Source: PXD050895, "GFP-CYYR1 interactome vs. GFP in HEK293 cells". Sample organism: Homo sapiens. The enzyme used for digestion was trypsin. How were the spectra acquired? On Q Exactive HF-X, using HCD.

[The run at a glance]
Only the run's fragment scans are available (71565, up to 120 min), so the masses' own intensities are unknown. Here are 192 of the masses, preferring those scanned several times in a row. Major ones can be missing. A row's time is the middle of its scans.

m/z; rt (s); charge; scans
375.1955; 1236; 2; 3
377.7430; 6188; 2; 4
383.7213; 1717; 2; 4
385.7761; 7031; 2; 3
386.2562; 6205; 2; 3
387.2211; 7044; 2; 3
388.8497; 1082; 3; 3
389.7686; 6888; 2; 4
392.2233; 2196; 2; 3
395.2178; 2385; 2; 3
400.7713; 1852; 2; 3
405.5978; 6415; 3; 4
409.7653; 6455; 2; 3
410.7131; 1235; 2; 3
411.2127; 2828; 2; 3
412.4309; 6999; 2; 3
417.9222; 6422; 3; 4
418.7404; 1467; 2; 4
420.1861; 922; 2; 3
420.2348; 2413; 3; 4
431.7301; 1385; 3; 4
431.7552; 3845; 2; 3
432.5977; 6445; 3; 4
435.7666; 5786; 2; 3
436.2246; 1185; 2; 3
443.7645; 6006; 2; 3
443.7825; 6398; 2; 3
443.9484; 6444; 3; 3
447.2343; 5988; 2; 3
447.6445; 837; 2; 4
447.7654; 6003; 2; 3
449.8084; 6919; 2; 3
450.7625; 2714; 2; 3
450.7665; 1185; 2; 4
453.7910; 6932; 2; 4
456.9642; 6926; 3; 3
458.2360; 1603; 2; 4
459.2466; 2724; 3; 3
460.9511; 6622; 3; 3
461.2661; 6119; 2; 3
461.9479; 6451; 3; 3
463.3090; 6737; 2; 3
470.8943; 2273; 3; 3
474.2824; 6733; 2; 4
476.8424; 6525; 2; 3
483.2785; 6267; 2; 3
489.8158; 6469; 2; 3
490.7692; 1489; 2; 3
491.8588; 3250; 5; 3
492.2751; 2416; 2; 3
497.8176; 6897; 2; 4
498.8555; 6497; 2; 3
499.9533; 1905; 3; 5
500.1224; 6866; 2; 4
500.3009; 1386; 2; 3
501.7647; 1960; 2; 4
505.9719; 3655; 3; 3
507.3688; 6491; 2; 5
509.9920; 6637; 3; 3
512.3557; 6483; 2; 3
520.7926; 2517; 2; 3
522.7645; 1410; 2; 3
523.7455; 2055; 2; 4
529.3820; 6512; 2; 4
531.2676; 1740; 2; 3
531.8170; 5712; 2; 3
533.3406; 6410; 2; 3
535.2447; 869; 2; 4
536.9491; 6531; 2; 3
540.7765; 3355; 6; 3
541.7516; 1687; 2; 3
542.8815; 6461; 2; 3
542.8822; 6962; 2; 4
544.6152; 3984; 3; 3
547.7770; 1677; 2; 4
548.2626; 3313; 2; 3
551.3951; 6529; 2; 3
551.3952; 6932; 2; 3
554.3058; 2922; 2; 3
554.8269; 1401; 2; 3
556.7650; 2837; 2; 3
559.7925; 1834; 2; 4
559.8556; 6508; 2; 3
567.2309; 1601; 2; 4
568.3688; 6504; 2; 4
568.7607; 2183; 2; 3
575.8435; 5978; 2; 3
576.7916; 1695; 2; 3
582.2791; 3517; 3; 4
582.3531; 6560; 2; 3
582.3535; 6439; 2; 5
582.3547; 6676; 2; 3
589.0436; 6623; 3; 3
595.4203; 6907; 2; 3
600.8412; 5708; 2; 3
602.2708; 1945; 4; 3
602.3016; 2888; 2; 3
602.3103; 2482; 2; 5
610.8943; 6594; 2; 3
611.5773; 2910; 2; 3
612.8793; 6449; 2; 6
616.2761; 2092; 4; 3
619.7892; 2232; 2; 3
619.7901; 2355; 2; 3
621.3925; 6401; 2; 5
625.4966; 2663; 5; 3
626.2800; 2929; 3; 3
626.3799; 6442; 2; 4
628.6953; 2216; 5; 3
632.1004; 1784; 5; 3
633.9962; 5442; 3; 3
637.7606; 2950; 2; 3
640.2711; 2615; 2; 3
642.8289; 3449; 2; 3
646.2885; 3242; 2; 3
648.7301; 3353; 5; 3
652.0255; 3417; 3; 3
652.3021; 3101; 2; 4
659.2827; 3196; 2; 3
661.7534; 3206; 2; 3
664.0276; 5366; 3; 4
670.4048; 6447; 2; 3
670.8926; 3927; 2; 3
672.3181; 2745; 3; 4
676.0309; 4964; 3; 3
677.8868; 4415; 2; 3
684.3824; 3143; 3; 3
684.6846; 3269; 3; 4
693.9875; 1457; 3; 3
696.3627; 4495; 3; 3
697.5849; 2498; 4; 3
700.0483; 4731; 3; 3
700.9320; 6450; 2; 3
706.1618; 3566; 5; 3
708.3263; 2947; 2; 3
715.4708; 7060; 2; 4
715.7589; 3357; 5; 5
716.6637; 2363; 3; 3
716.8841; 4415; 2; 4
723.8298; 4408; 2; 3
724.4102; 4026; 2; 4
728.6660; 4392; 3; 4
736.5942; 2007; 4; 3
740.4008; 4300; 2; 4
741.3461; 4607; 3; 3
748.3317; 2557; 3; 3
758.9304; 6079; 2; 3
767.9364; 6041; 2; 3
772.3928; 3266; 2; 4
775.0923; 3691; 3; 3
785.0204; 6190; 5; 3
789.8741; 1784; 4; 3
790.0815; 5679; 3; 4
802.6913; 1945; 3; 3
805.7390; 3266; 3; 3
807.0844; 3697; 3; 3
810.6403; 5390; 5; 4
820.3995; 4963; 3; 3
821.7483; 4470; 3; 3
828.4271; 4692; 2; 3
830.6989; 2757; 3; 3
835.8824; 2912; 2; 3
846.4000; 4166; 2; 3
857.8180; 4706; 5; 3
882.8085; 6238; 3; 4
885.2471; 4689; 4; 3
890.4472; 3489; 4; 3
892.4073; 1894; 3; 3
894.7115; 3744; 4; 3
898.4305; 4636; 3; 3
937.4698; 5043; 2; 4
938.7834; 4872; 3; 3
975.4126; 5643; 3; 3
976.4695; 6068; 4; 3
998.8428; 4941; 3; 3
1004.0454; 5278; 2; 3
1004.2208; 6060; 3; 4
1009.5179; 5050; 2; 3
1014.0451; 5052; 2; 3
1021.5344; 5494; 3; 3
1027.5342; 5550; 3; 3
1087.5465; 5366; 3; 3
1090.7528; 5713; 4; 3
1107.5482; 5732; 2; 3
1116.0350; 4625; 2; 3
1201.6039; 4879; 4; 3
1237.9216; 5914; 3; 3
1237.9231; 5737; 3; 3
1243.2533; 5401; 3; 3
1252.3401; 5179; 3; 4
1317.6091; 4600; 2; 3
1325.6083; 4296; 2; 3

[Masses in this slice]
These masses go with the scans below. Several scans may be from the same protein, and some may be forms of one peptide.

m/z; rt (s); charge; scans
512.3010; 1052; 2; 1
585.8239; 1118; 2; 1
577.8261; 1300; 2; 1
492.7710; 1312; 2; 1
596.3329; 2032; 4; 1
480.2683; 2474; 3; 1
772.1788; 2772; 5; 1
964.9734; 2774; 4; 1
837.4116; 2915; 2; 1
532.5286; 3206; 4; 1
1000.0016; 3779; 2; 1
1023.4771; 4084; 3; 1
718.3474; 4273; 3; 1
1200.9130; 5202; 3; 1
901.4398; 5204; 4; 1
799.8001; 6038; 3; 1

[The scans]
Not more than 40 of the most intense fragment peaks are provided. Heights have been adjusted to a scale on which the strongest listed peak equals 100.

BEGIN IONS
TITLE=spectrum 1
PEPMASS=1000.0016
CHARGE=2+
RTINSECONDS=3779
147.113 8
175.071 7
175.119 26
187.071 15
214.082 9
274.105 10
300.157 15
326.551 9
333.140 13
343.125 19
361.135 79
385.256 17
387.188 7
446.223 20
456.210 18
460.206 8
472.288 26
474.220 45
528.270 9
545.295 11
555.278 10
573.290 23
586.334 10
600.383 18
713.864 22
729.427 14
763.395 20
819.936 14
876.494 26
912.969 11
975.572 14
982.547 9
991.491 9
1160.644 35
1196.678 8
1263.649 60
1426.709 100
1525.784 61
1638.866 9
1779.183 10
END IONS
Hits:
* SSGEIVYCGQVFEKSPLR	near certain, 99%
Annotated peaks: [(1426.71, "y12"), (361.14, "b4"), (1525.78, "y13"), (1263.65, "y11"), (474.22, "b5"), (1160.64, "y10"), (175.12, "y1"), (876.49, "y7"), (472.29, "y4"), (573.29, "b6"), (713.86, "y12(2+)"), (446.22, "a5"), (763.40, "y13(2+)"), (343.13, "b4-H2O"), (600.38, "y5"), (456.21, "b5-H2O"), (385.26, "y3"), (187.07, "int. GE"), (300.16, "int. GEI"), (819.94, "y14(2+)"), (729.43, "y6"), (333.14, "a4"), (545.30, "a6"), (912.97, "y16(2+)"), (274.11, "int. SGE"), (555.28, "b6-H2O"), (1638.87, "y14"), (991.49, "p-NH3(2+)"), (214.08, "b3-H2O"), (175.07, "b2"), (387.19, "int. SGEI")]

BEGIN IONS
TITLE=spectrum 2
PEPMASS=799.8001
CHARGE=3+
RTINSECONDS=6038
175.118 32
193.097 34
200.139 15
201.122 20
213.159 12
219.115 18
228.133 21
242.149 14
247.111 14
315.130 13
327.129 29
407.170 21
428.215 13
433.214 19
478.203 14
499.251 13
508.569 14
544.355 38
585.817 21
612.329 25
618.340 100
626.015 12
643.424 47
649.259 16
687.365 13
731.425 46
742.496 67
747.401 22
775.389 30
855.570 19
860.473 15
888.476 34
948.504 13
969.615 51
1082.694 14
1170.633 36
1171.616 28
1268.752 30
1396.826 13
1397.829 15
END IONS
Hits:
* [Acetyl]-VDKNIYIIQGEINIVVGAIKR	near certain, 99%
Annotated peaks: [(742.50, "y7"), (969.62, "y9"), (643.42, "y6"), (544.36, "y5"), (888.48, "b7"), (175.12, "y1"), (775.39, "b6"), (1268.75, "y12"), (612.33, "b5"), (747.40, "a6"), (228.13, "int. NI"), (855.57, "y8"), (200.14, "y3-NH3(2+)"), (1397.83, "y13 M+1"), (242.15, "int. IQ"), (1082.69, "y10"), (1396.83, "y13"), (315.13, "int. QGE"), (428.22, "int. IQGE"), (499.25, "b4"), (213.16, "int. IV")]

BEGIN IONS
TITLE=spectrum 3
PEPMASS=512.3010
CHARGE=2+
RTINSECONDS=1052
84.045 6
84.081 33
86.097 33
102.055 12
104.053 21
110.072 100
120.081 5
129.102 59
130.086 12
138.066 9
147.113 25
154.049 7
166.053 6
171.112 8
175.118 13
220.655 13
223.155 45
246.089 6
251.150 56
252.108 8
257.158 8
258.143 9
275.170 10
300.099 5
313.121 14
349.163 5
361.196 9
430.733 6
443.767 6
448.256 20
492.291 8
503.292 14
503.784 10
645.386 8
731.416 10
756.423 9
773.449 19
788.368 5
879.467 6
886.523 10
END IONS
Hits:
* HLQLKEQK	near certain, 99%
Annotated peaks: [(110.07, "Imm-H"), (129.10, "y1-H2O"), (251.15, "b2"), (223.16, "a2"), (84.08, "Imm-K-NH3"), (86.10, "Imm-L/I"), (147.11, "y1"), (773.45, "y6"), (503.29, "p-H2O(2+)"), (102.06, "Imm-E"), (130.09, "y1-NH3"), (731.42, "b6-H2O"), (503.78, "p-NH3(2+)"), (886.52, "y7"), (275.17, "y2"), (258.14, "y2-NH3"), (361.20, "b3-H2O"), (756.42, "y6-NH3"), (645.39, "y5"), (257.16, "y2-H2O"), (492.29, "b4"), (443.77, "y7(2+)"), (430.73, "b7-NH3(2+)"), (84.05, "Imm-E-H2O")]

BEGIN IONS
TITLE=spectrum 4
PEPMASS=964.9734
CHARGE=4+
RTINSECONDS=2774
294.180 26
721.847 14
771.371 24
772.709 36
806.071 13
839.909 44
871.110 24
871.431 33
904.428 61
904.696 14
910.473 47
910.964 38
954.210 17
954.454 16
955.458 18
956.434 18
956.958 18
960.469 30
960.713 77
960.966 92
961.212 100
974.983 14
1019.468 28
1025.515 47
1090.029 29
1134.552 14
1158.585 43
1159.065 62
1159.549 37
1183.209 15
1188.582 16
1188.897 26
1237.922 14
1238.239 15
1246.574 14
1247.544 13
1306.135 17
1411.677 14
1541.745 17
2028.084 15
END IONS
Hits:
* QDSNRSEKEATPVVHETEPESGSQPRPAVLSGYFK	toss-up, 60%
* other	toss-up, 40%
Annotated peaks: [(961.21, "p-NH3(4+) M+2"), (960.97, "p-NH3(4+) M+1"), (960.71, "p-NH3(4+)"), (904.43, "b16(2+)"), (910.47, "y17(2+)"), (1025.52, "y19(2+)"), (839.91, "b15(2+)"), (1158.59, "y21(2+)"), (772.71, "y21(3+)"), (960.47, "p-H2O(4+)"), (1090.03, "y20(2+)"), (1019.47, "b18(2+)"), (294.18, "y2"), (871.11, "y24(3+)"), (771.37, "b14(2+)"), (1541.75, "b14"), (1188.58, "b33(3+)"), (721.85, "b13(2+)"), (974.98, "y18(2+)"), (1246.57, "b11")]

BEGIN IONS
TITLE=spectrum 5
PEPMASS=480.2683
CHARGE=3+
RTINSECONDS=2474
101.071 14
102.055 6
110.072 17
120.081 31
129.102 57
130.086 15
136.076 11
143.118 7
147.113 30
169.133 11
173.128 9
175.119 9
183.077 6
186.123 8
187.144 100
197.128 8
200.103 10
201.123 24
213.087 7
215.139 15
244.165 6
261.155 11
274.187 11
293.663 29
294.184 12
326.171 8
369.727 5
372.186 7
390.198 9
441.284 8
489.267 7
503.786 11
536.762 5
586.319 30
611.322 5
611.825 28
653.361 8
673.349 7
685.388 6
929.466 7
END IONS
Hits:
* AQKLPDLSPVENK	near certain, 99%
Annotated peaks: [(129.10, "y1-H2O"), (586.32, "y5"), (147.11, "y1"), (293.66, "y5(2+)"), (130.09, "y1-NH3"), (101.07, "Imm-Q"), (261.16, "y2"), (200.10, "b2"), (390.20, "y3"), (326.17, "int. LPD"), (653.36, "b6"), (441.28, "b4"), (673.35, "y6"), (489.27, "y4"), (372.19, "y3-H2O"), (183.08, "b2-NH3"), (102.06, "Imm-E")]

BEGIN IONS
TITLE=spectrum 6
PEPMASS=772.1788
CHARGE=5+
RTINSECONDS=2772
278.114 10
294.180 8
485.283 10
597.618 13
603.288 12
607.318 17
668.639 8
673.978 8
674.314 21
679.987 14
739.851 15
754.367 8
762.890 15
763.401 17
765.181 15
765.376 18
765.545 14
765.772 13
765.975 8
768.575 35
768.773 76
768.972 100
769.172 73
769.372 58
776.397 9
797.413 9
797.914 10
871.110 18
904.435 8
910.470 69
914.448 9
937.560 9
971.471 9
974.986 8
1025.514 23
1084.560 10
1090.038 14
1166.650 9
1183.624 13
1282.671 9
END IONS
Hits:
* QDSNRSEKEATPVVHETEPESGSQPRPAVLSGYFK	toss-up, 60%
* other	toss-up, 40%
Annotated peaks: [(768.97, "p-NH3(5+) M+1"), (768.77, "p-NH3(5+)"), (769.17, "p-NH3(5+) M+2"), (910.47, "y17(2+)"), (769.37, "p-NH3(5+) M+3"), (768.58, "p-H2O(5+)"), (1025.51, "y19(2+)"), (871.11, "y24(3+)"), (607.32, "y17(3+)"), (679.99, "b18(3+)"), (1090.04, "y20(2+)"), (603.29, "b16(3+)"), (797.91, "y15(2+) M+1"), (797.41, "y15(2+)"), (971.47, "y27(3+)"), (904.44, "b16(2+)"), (294.18, "y2"), (974.99, "y18(2+)")]

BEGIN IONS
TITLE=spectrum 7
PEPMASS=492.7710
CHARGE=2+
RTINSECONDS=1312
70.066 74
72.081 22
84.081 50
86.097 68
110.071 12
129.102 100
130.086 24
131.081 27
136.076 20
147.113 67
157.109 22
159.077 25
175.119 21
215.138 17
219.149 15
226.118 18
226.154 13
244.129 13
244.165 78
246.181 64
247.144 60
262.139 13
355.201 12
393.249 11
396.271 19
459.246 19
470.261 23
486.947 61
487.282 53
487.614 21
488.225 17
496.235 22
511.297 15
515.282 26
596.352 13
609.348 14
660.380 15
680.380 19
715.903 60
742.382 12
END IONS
Hits:
* SADKIPEPK	near certain, 99%
Annotated peaks: [(129.10, "y1-H2O"), (244.17, "y2"), (70.07, "Imm-P"), (86.10, "Imm-L/I"), (147.11, "y1"), (84.08, "Imm-K-NH3"), (131.08, "a2"), (515.28, "b5"), (159.08, "b2"), (130.09, "y1-NH3"), (470.26, "y4"), (226.15, "y2-H2O"), (355.20, "y3-H2O")]

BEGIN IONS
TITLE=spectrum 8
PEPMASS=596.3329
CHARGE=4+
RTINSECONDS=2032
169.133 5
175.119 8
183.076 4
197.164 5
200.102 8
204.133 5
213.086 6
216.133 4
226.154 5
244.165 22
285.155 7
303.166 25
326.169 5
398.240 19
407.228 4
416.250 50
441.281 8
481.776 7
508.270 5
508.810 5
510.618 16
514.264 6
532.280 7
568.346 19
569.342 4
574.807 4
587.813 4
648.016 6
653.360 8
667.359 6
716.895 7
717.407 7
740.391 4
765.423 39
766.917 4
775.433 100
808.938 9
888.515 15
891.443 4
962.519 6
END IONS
Against scan 5, the neutral mass is about 943.52 Da heavier. The peaks in common include that scan's b2, b4 and b6. Shifted by that mass, divided by the ion's charge: that scan's y5(2+) to 765.42 (y14(2+) here).
Hits:
* AQKLPDLSPVENKEHKPGPIGK	very likely, 90%
Annotated peaks: [(765.42, "y14(2+)"), (568.35, "y6"), (510.62, "y14(3+)"), (808.94, "y15(2+)"), (200.10, "b2"), (441.28, "b4"), (653.36, "b6"), (716.90, "y13(2+)"), (481.78, "y9(2+)"), (962.52, "y18-H2O(2+)"), (667.36, "y12(2+)"), (648.02, "y18(3+)"), (204.13, "y2"), (326.17, "int. LPD"), (183.08, "b2-NH3")]

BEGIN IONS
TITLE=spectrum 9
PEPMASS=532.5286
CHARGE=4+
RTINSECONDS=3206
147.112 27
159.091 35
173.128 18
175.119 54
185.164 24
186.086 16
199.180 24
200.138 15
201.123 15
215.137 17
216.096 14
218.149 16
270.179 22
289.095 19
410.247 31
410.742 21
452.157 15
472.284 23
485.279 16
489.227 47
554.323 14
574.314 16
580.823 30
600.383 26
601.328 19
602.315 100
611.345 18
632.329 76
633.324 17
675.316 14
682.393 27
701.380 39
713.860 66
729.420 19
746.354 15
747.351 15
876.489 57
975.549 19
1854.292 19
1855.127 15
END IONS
Against scan 1, the neutral mass is about 128.10 Da heavier. Recurring here: scan 1's y1, y4, y5, y6, y7 and y12(2+). Shifted by that mass: that scan's b4 to 489.23 (b5 here), b5 to 602.32 (b6 here), b6 to 701.38 (b7 here).
Hits:
* KSSGEIVYCGQVFEKSPLR	near certain, 99%
Annotated peaks: [(602.32, "b6"), (632.33, "y11(2+)"), (713.86, "y12(2+)"), (876.49, "y7"), (175.12, "y1"), (489.23, "b5"), (701.38, "b7"), (580.82, "y10(2+)"), (600.38, "y5"), (472.28, "y4"), (975.55, "y8"), (289.10, "int. CGQ"), (729.42, "y6"), (574.31, "a6"), (186.09, "int. GQ"), (452.16, "int. YCGQ")]

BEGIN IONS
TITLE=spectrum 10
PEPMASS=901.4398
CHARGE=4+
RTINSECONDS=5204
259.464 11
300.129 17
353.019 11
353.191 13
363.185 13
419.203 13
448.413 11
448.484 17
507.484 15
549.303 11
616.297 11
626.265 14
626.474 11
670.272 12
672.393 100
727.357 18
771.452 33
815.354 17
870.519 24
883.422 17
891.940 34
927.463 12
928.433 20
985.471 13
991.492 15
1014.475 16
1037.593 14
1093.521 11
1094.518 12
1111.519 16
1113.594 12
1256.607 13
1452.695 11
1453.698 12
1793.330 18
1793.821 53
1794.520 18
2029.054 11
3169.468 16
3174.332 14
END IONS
Hits:
* NGQESGLEIGTDTIQFGAPASNGNENEVVPVLSEK isolated at M+2	very likely, 90%
Annotated peaks: [(672.39, "y6"), (891.94, "y17(2+)"), (771.45, "y7"), (870.52, "y8"), (928.43, "b9"), (883.42, "y17-NH3(2+)"), (815.35, "b8"), (300.13, "b3"), (985.47, "b10"), (363.19, "y3"), (927.46, "y18(2+)"), (1113.59, "y10"), (1093.52, "y21(2+)")]

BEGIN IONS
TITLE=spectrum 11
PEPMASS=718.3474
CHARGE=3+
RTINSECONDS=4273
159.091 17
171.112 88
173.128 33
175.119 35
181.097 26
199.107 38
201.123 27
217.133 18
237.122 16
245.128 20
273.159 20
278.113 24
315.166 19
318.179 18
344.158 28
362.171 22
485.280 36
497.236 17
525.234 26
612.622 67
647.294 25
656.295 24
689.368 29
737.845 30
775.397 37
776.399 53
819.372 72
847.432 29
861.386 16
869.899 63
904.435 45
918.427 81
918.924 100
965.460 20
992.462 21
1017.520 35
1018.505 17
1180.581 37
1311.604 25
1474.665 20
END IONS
Hits:
* GLFPTYYMYLEKEENQK	near certain, 99%
Annotated peaks: [(918.92, "y14(2+) M+1"), (171.11, "b2"), (918.43, "y14(2+)"), (819.37, "y12(2+)"), (612.62, "y14(3+)"), (869.90, "y13(2+)"), (904.44, "y7"), (199.11, "int. PT"), (1180.58, "y9"), (775.40, "y6"), (1017.52, "y8"), (737.85, "y11(2+)"), (344.16, "int. PTY-H2O"), (525.23, "int. PTYY"), (181.10, "int. PT-H2O"), (647.29, "y5"), (1311.60, "y10"), (362.17, "int. PTY"), (245.13, "int. FP"), (1474.67, "y11"), (217.13, "int. FP-CO"), (318.18, "b3"), (861.39, "y13-NH3(2+)")]

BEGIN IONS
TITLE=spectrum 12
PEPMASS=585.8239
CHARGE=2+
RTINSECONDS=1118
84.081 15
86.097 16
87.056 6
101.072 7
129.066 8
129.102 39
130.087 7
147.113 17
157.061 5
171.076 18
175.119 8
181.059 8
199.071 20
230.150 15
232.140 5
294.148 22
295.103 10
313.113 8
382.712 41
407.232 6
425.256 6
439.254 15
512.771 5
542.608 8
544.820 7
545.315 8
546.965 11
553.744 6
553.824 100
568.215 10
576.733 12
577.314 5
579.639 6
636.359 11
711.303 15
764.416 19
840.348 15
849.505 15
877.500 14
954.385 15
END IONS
Hits:
* ARAHSIQIM[Oxidation]K	very likely, 90%
Annotated peaks: [(553.82, "p-CH4SO(2+)"), (382.71, "b7(2+)"), (129.10, "y1-H2O"), (294.15, "y2"), (764.42, "b7"), (147.11, "y1"), (86.10, "Imm-L/I"), (439.25, "b8(2+)"), (849.51, "a8"), (84.08, "Imm-K-NH3"), (230.15, "y2-CH4SO"), (877.50, "b8"), (636.36, "b6"), (101.07, "Imm-Q"), (130.09, "y1-NH3"), (407.23, "y3"), (512.77, "b9(2+)"), (577.31, "p-NH3(2+)")]

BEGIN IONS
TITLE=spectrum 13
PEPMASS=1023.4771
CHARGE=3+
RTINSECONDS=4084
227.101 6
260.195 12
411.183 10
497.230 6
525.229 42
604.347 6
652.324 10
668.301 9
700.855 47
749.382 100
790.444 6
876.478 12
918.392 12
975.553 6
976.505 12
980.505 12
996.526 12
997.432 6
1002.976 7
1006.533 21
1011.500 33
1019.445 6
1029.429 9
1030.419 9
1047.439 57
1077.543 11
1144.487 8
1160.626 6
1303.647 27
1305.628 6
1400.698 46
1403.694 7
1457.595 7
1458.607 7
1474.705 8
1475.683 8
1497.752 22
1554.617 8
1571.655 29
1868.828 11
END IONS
Hits:
* KNDFYSYEPPSENPPPETGESVCLQLK	near certain, 99%
Annotated peaks: [(749.38, "y14(2+)"), (1047.44, "b8"), (700.86, "y13(2+)"), (1400.70, "y13"), (525.23, "int. PPSEN"), (1011.50, "y19(2+)"), (1571.66, "b13"), (1303.65, "y12"), (1497.75, "y14"), (976.51, "y9"), (260.20, "y2"), (918.39, "b7"), (1077.54, "y10"), (411.18, "int. EPPS"), (652.32, "y12(2+)"), (1029.43, "b8-H2O"), (1030.42, "b8-NH3"), (668.30, "b5"), (1554.62, "b13-NH3"), (1144.49, "b9"), (1002.98, "y19-NH3(2+)"), (1458.61, "b12 M+1"), (1457.60, "b12"), (790.44, "y7"), (604.35, "y5"), (227.10, "int. EP"), (1019.45, "a8")]

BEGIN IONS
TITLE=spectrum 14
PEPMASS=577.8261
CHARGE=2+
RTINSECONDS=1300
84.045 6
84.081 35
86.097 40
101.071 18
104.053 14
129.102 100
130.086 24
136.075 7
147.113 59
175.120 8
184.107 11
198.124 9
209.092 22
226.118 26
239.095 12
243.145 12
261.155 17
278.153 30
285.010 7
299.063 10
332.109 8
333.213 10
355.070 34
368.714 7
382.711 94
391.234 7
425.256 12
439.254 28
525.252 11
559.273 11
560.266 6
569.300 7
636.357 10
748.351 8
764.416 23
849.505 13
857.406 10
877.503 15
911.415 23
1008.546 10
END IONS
Relative to scan 12, this peptide measures about 16.00 Da lighter. Recurring here: that scan's b6, b7, b7(2+), b8, b8(2+) and y1. Moved by the same mass: that scan's y2 to 278.15, y3 to 391.23.
Hits:
* ARAHSIQIMK	very likely, 90%
Annotated peaks: [(129.10, "y1-H2O"), (382.71, "b7(2+)"), (147.11, "y1"), (86.10, "Imm-L/I"), (84.08, "Imm-K-NH3"), (278.15, "y2"), (439.25, "b8(2+)"), (130.09, "y1-NH3"), (764.42, "b7"), (101.07, "Imm-Q"), (877.50, "b8"), (104.05, "Imm-M"), (849.51, "a8"), (636.36, "b6"), (1008.55, "b9"), (391.23, "y3"), (84.05, "Imm-Q-NH3")]

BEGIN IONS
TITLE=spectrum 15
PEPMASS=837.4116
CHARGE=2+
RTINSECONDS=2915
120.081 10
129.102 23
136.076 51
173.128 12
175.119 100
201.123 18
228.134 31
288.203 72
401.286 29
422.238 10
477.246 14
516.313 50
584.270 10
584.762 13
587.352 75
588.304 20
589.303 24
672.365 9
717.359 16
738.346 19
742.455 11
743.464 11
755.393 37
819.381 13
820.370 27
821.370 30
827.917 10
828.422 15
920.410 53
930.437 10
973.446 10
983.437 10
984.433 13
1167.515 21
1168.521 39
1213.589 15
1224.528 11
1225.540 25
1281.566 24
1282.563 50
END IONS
Hits:
* KSSGEIVYCGQVFEK	toss-up, 60%
* other	toss-up, 40%
Annotated peaks: [(136.08, "Imm-Y"), (129.10, "y1-H2O"), (828.42, "p-H2O(2+)"), (120.08, "Imm-F"), (973.45, "y8")]

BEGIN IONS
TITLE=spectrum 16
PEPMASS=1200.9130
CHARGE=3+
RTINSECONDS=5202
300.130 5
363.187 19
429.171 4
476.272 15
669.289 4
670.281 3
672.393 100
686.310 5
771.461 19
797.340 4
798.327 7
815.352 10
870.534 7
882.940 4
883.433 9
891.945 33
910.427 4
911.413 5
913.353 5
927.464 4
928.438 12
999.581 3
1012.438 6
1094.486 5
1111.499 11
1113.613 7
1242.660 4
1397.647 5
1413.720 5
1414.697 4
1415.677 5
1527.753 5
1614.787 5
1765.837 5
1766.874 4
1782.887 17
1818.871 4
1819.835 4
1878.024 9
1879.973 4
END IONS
Hits:
* NGQESGLEIGTDTIQFGAPASNGNENEVVPVLSEK	near certain, 99%
Annotated peaks: [(672.39, "y6"), (891.95, "y17(2+)"), (363.19, "y3"), (771.46, "y7"), (1782.89, "y17"), (476.27, "y4"), (928.44, "b9"), (815.35, "b8"), (883.43, "y17-NH3(2+)"), (798.33, "b8-NH3"), (870.53, "y8"), (1113.61, "y10"), (1397.65, "b14-H2O"), (1614.79, "y15"), (1415.68, "b14"), (686.31, "b7"), (911.41, "b9-NH3"), (1527.75, "y14"), (300.13, "b3"), (1413.72, "y13"), (669.29, "b7-NH3"), (429.17, "b4"), (1242.66, "y11"), (797.34, "b8-H2O"), (1818.87, "b18"), (882.94, "y17-H2O(2+)"), (927.46, "y18(2+)"), (910.43, "b9-H2O"), (999.58, "y9")]

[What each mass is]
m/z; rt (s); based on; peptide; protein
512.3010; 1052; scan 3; HLQLKEQK; STAT1
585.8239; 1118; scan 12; ARAHSIQIM[Oxidation]K; RPL18A
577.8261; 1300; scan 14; ARAHSIQIMK; RPL18A
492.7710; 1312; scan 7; SADKIPEPK; PRRC2C
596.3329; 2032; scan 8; AQKLPDLSPVENKEHKPGPIGK; PRRC2C
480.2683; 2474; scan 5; AQKLPDLSPVENK; PRRC2C
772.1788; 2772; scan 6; QDSNRSEKEATPVVHETEPESGSQPRPAVLSGYFK (uncertain); PRRC2C, if the peptide is right
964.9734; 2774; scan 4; QDSNRSEKEATPVVHETEPESGSQPRPAVLSGYFK (uncertain); PRRC2C, if the peptide is right
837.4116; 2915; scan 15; KSSGEIVYCGQVFEK (uncertain); RPL18A, if the peptide is right
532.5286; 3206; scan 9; KSSGEIVYCGQVFEKSPLR; RPL18A
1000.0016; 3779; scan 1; SSGEIVYCGQVFEKSPLR; RPL18A
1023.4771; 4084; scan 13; KNDFYSYEPPSENPPPETGESVCLQLK; PDCD2
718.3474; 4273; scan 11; GLFPTYYMYLEKEENQK; TULP3
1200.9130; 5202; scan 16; NGQESGLEIGTDTIQFGAPASNGNENEVVPVLSEK; PRRC2C
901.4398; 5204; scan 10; NGQESGLEIGTDTIQFGAPASNGNENEVVPVLSEK isolated at M+2; PRRC2C
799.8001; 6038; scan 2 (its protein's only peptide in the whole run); [Acetyl]-VDKNIYIIQGEINIVVGAIKR; GBF1 (rests on one peptide)

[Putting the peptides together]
- Scans 1, 9, 12 and 14: 3 peptides of Large ribosomal subunit protein eL20 (RPL18A, Q02543). These scans cover residues 56-74 and 119-128 of its 176 residues. Scan 15 may belong here too.
- Scans 5, 7, 8, 10 and 16: 4 peptides of Protein PRRC2C (PRRC2C, Q9Y520). These scans cover residues 2041-2084 and 2098-2119 of its 2896 residues. Scans 4 and 6 may belong here too.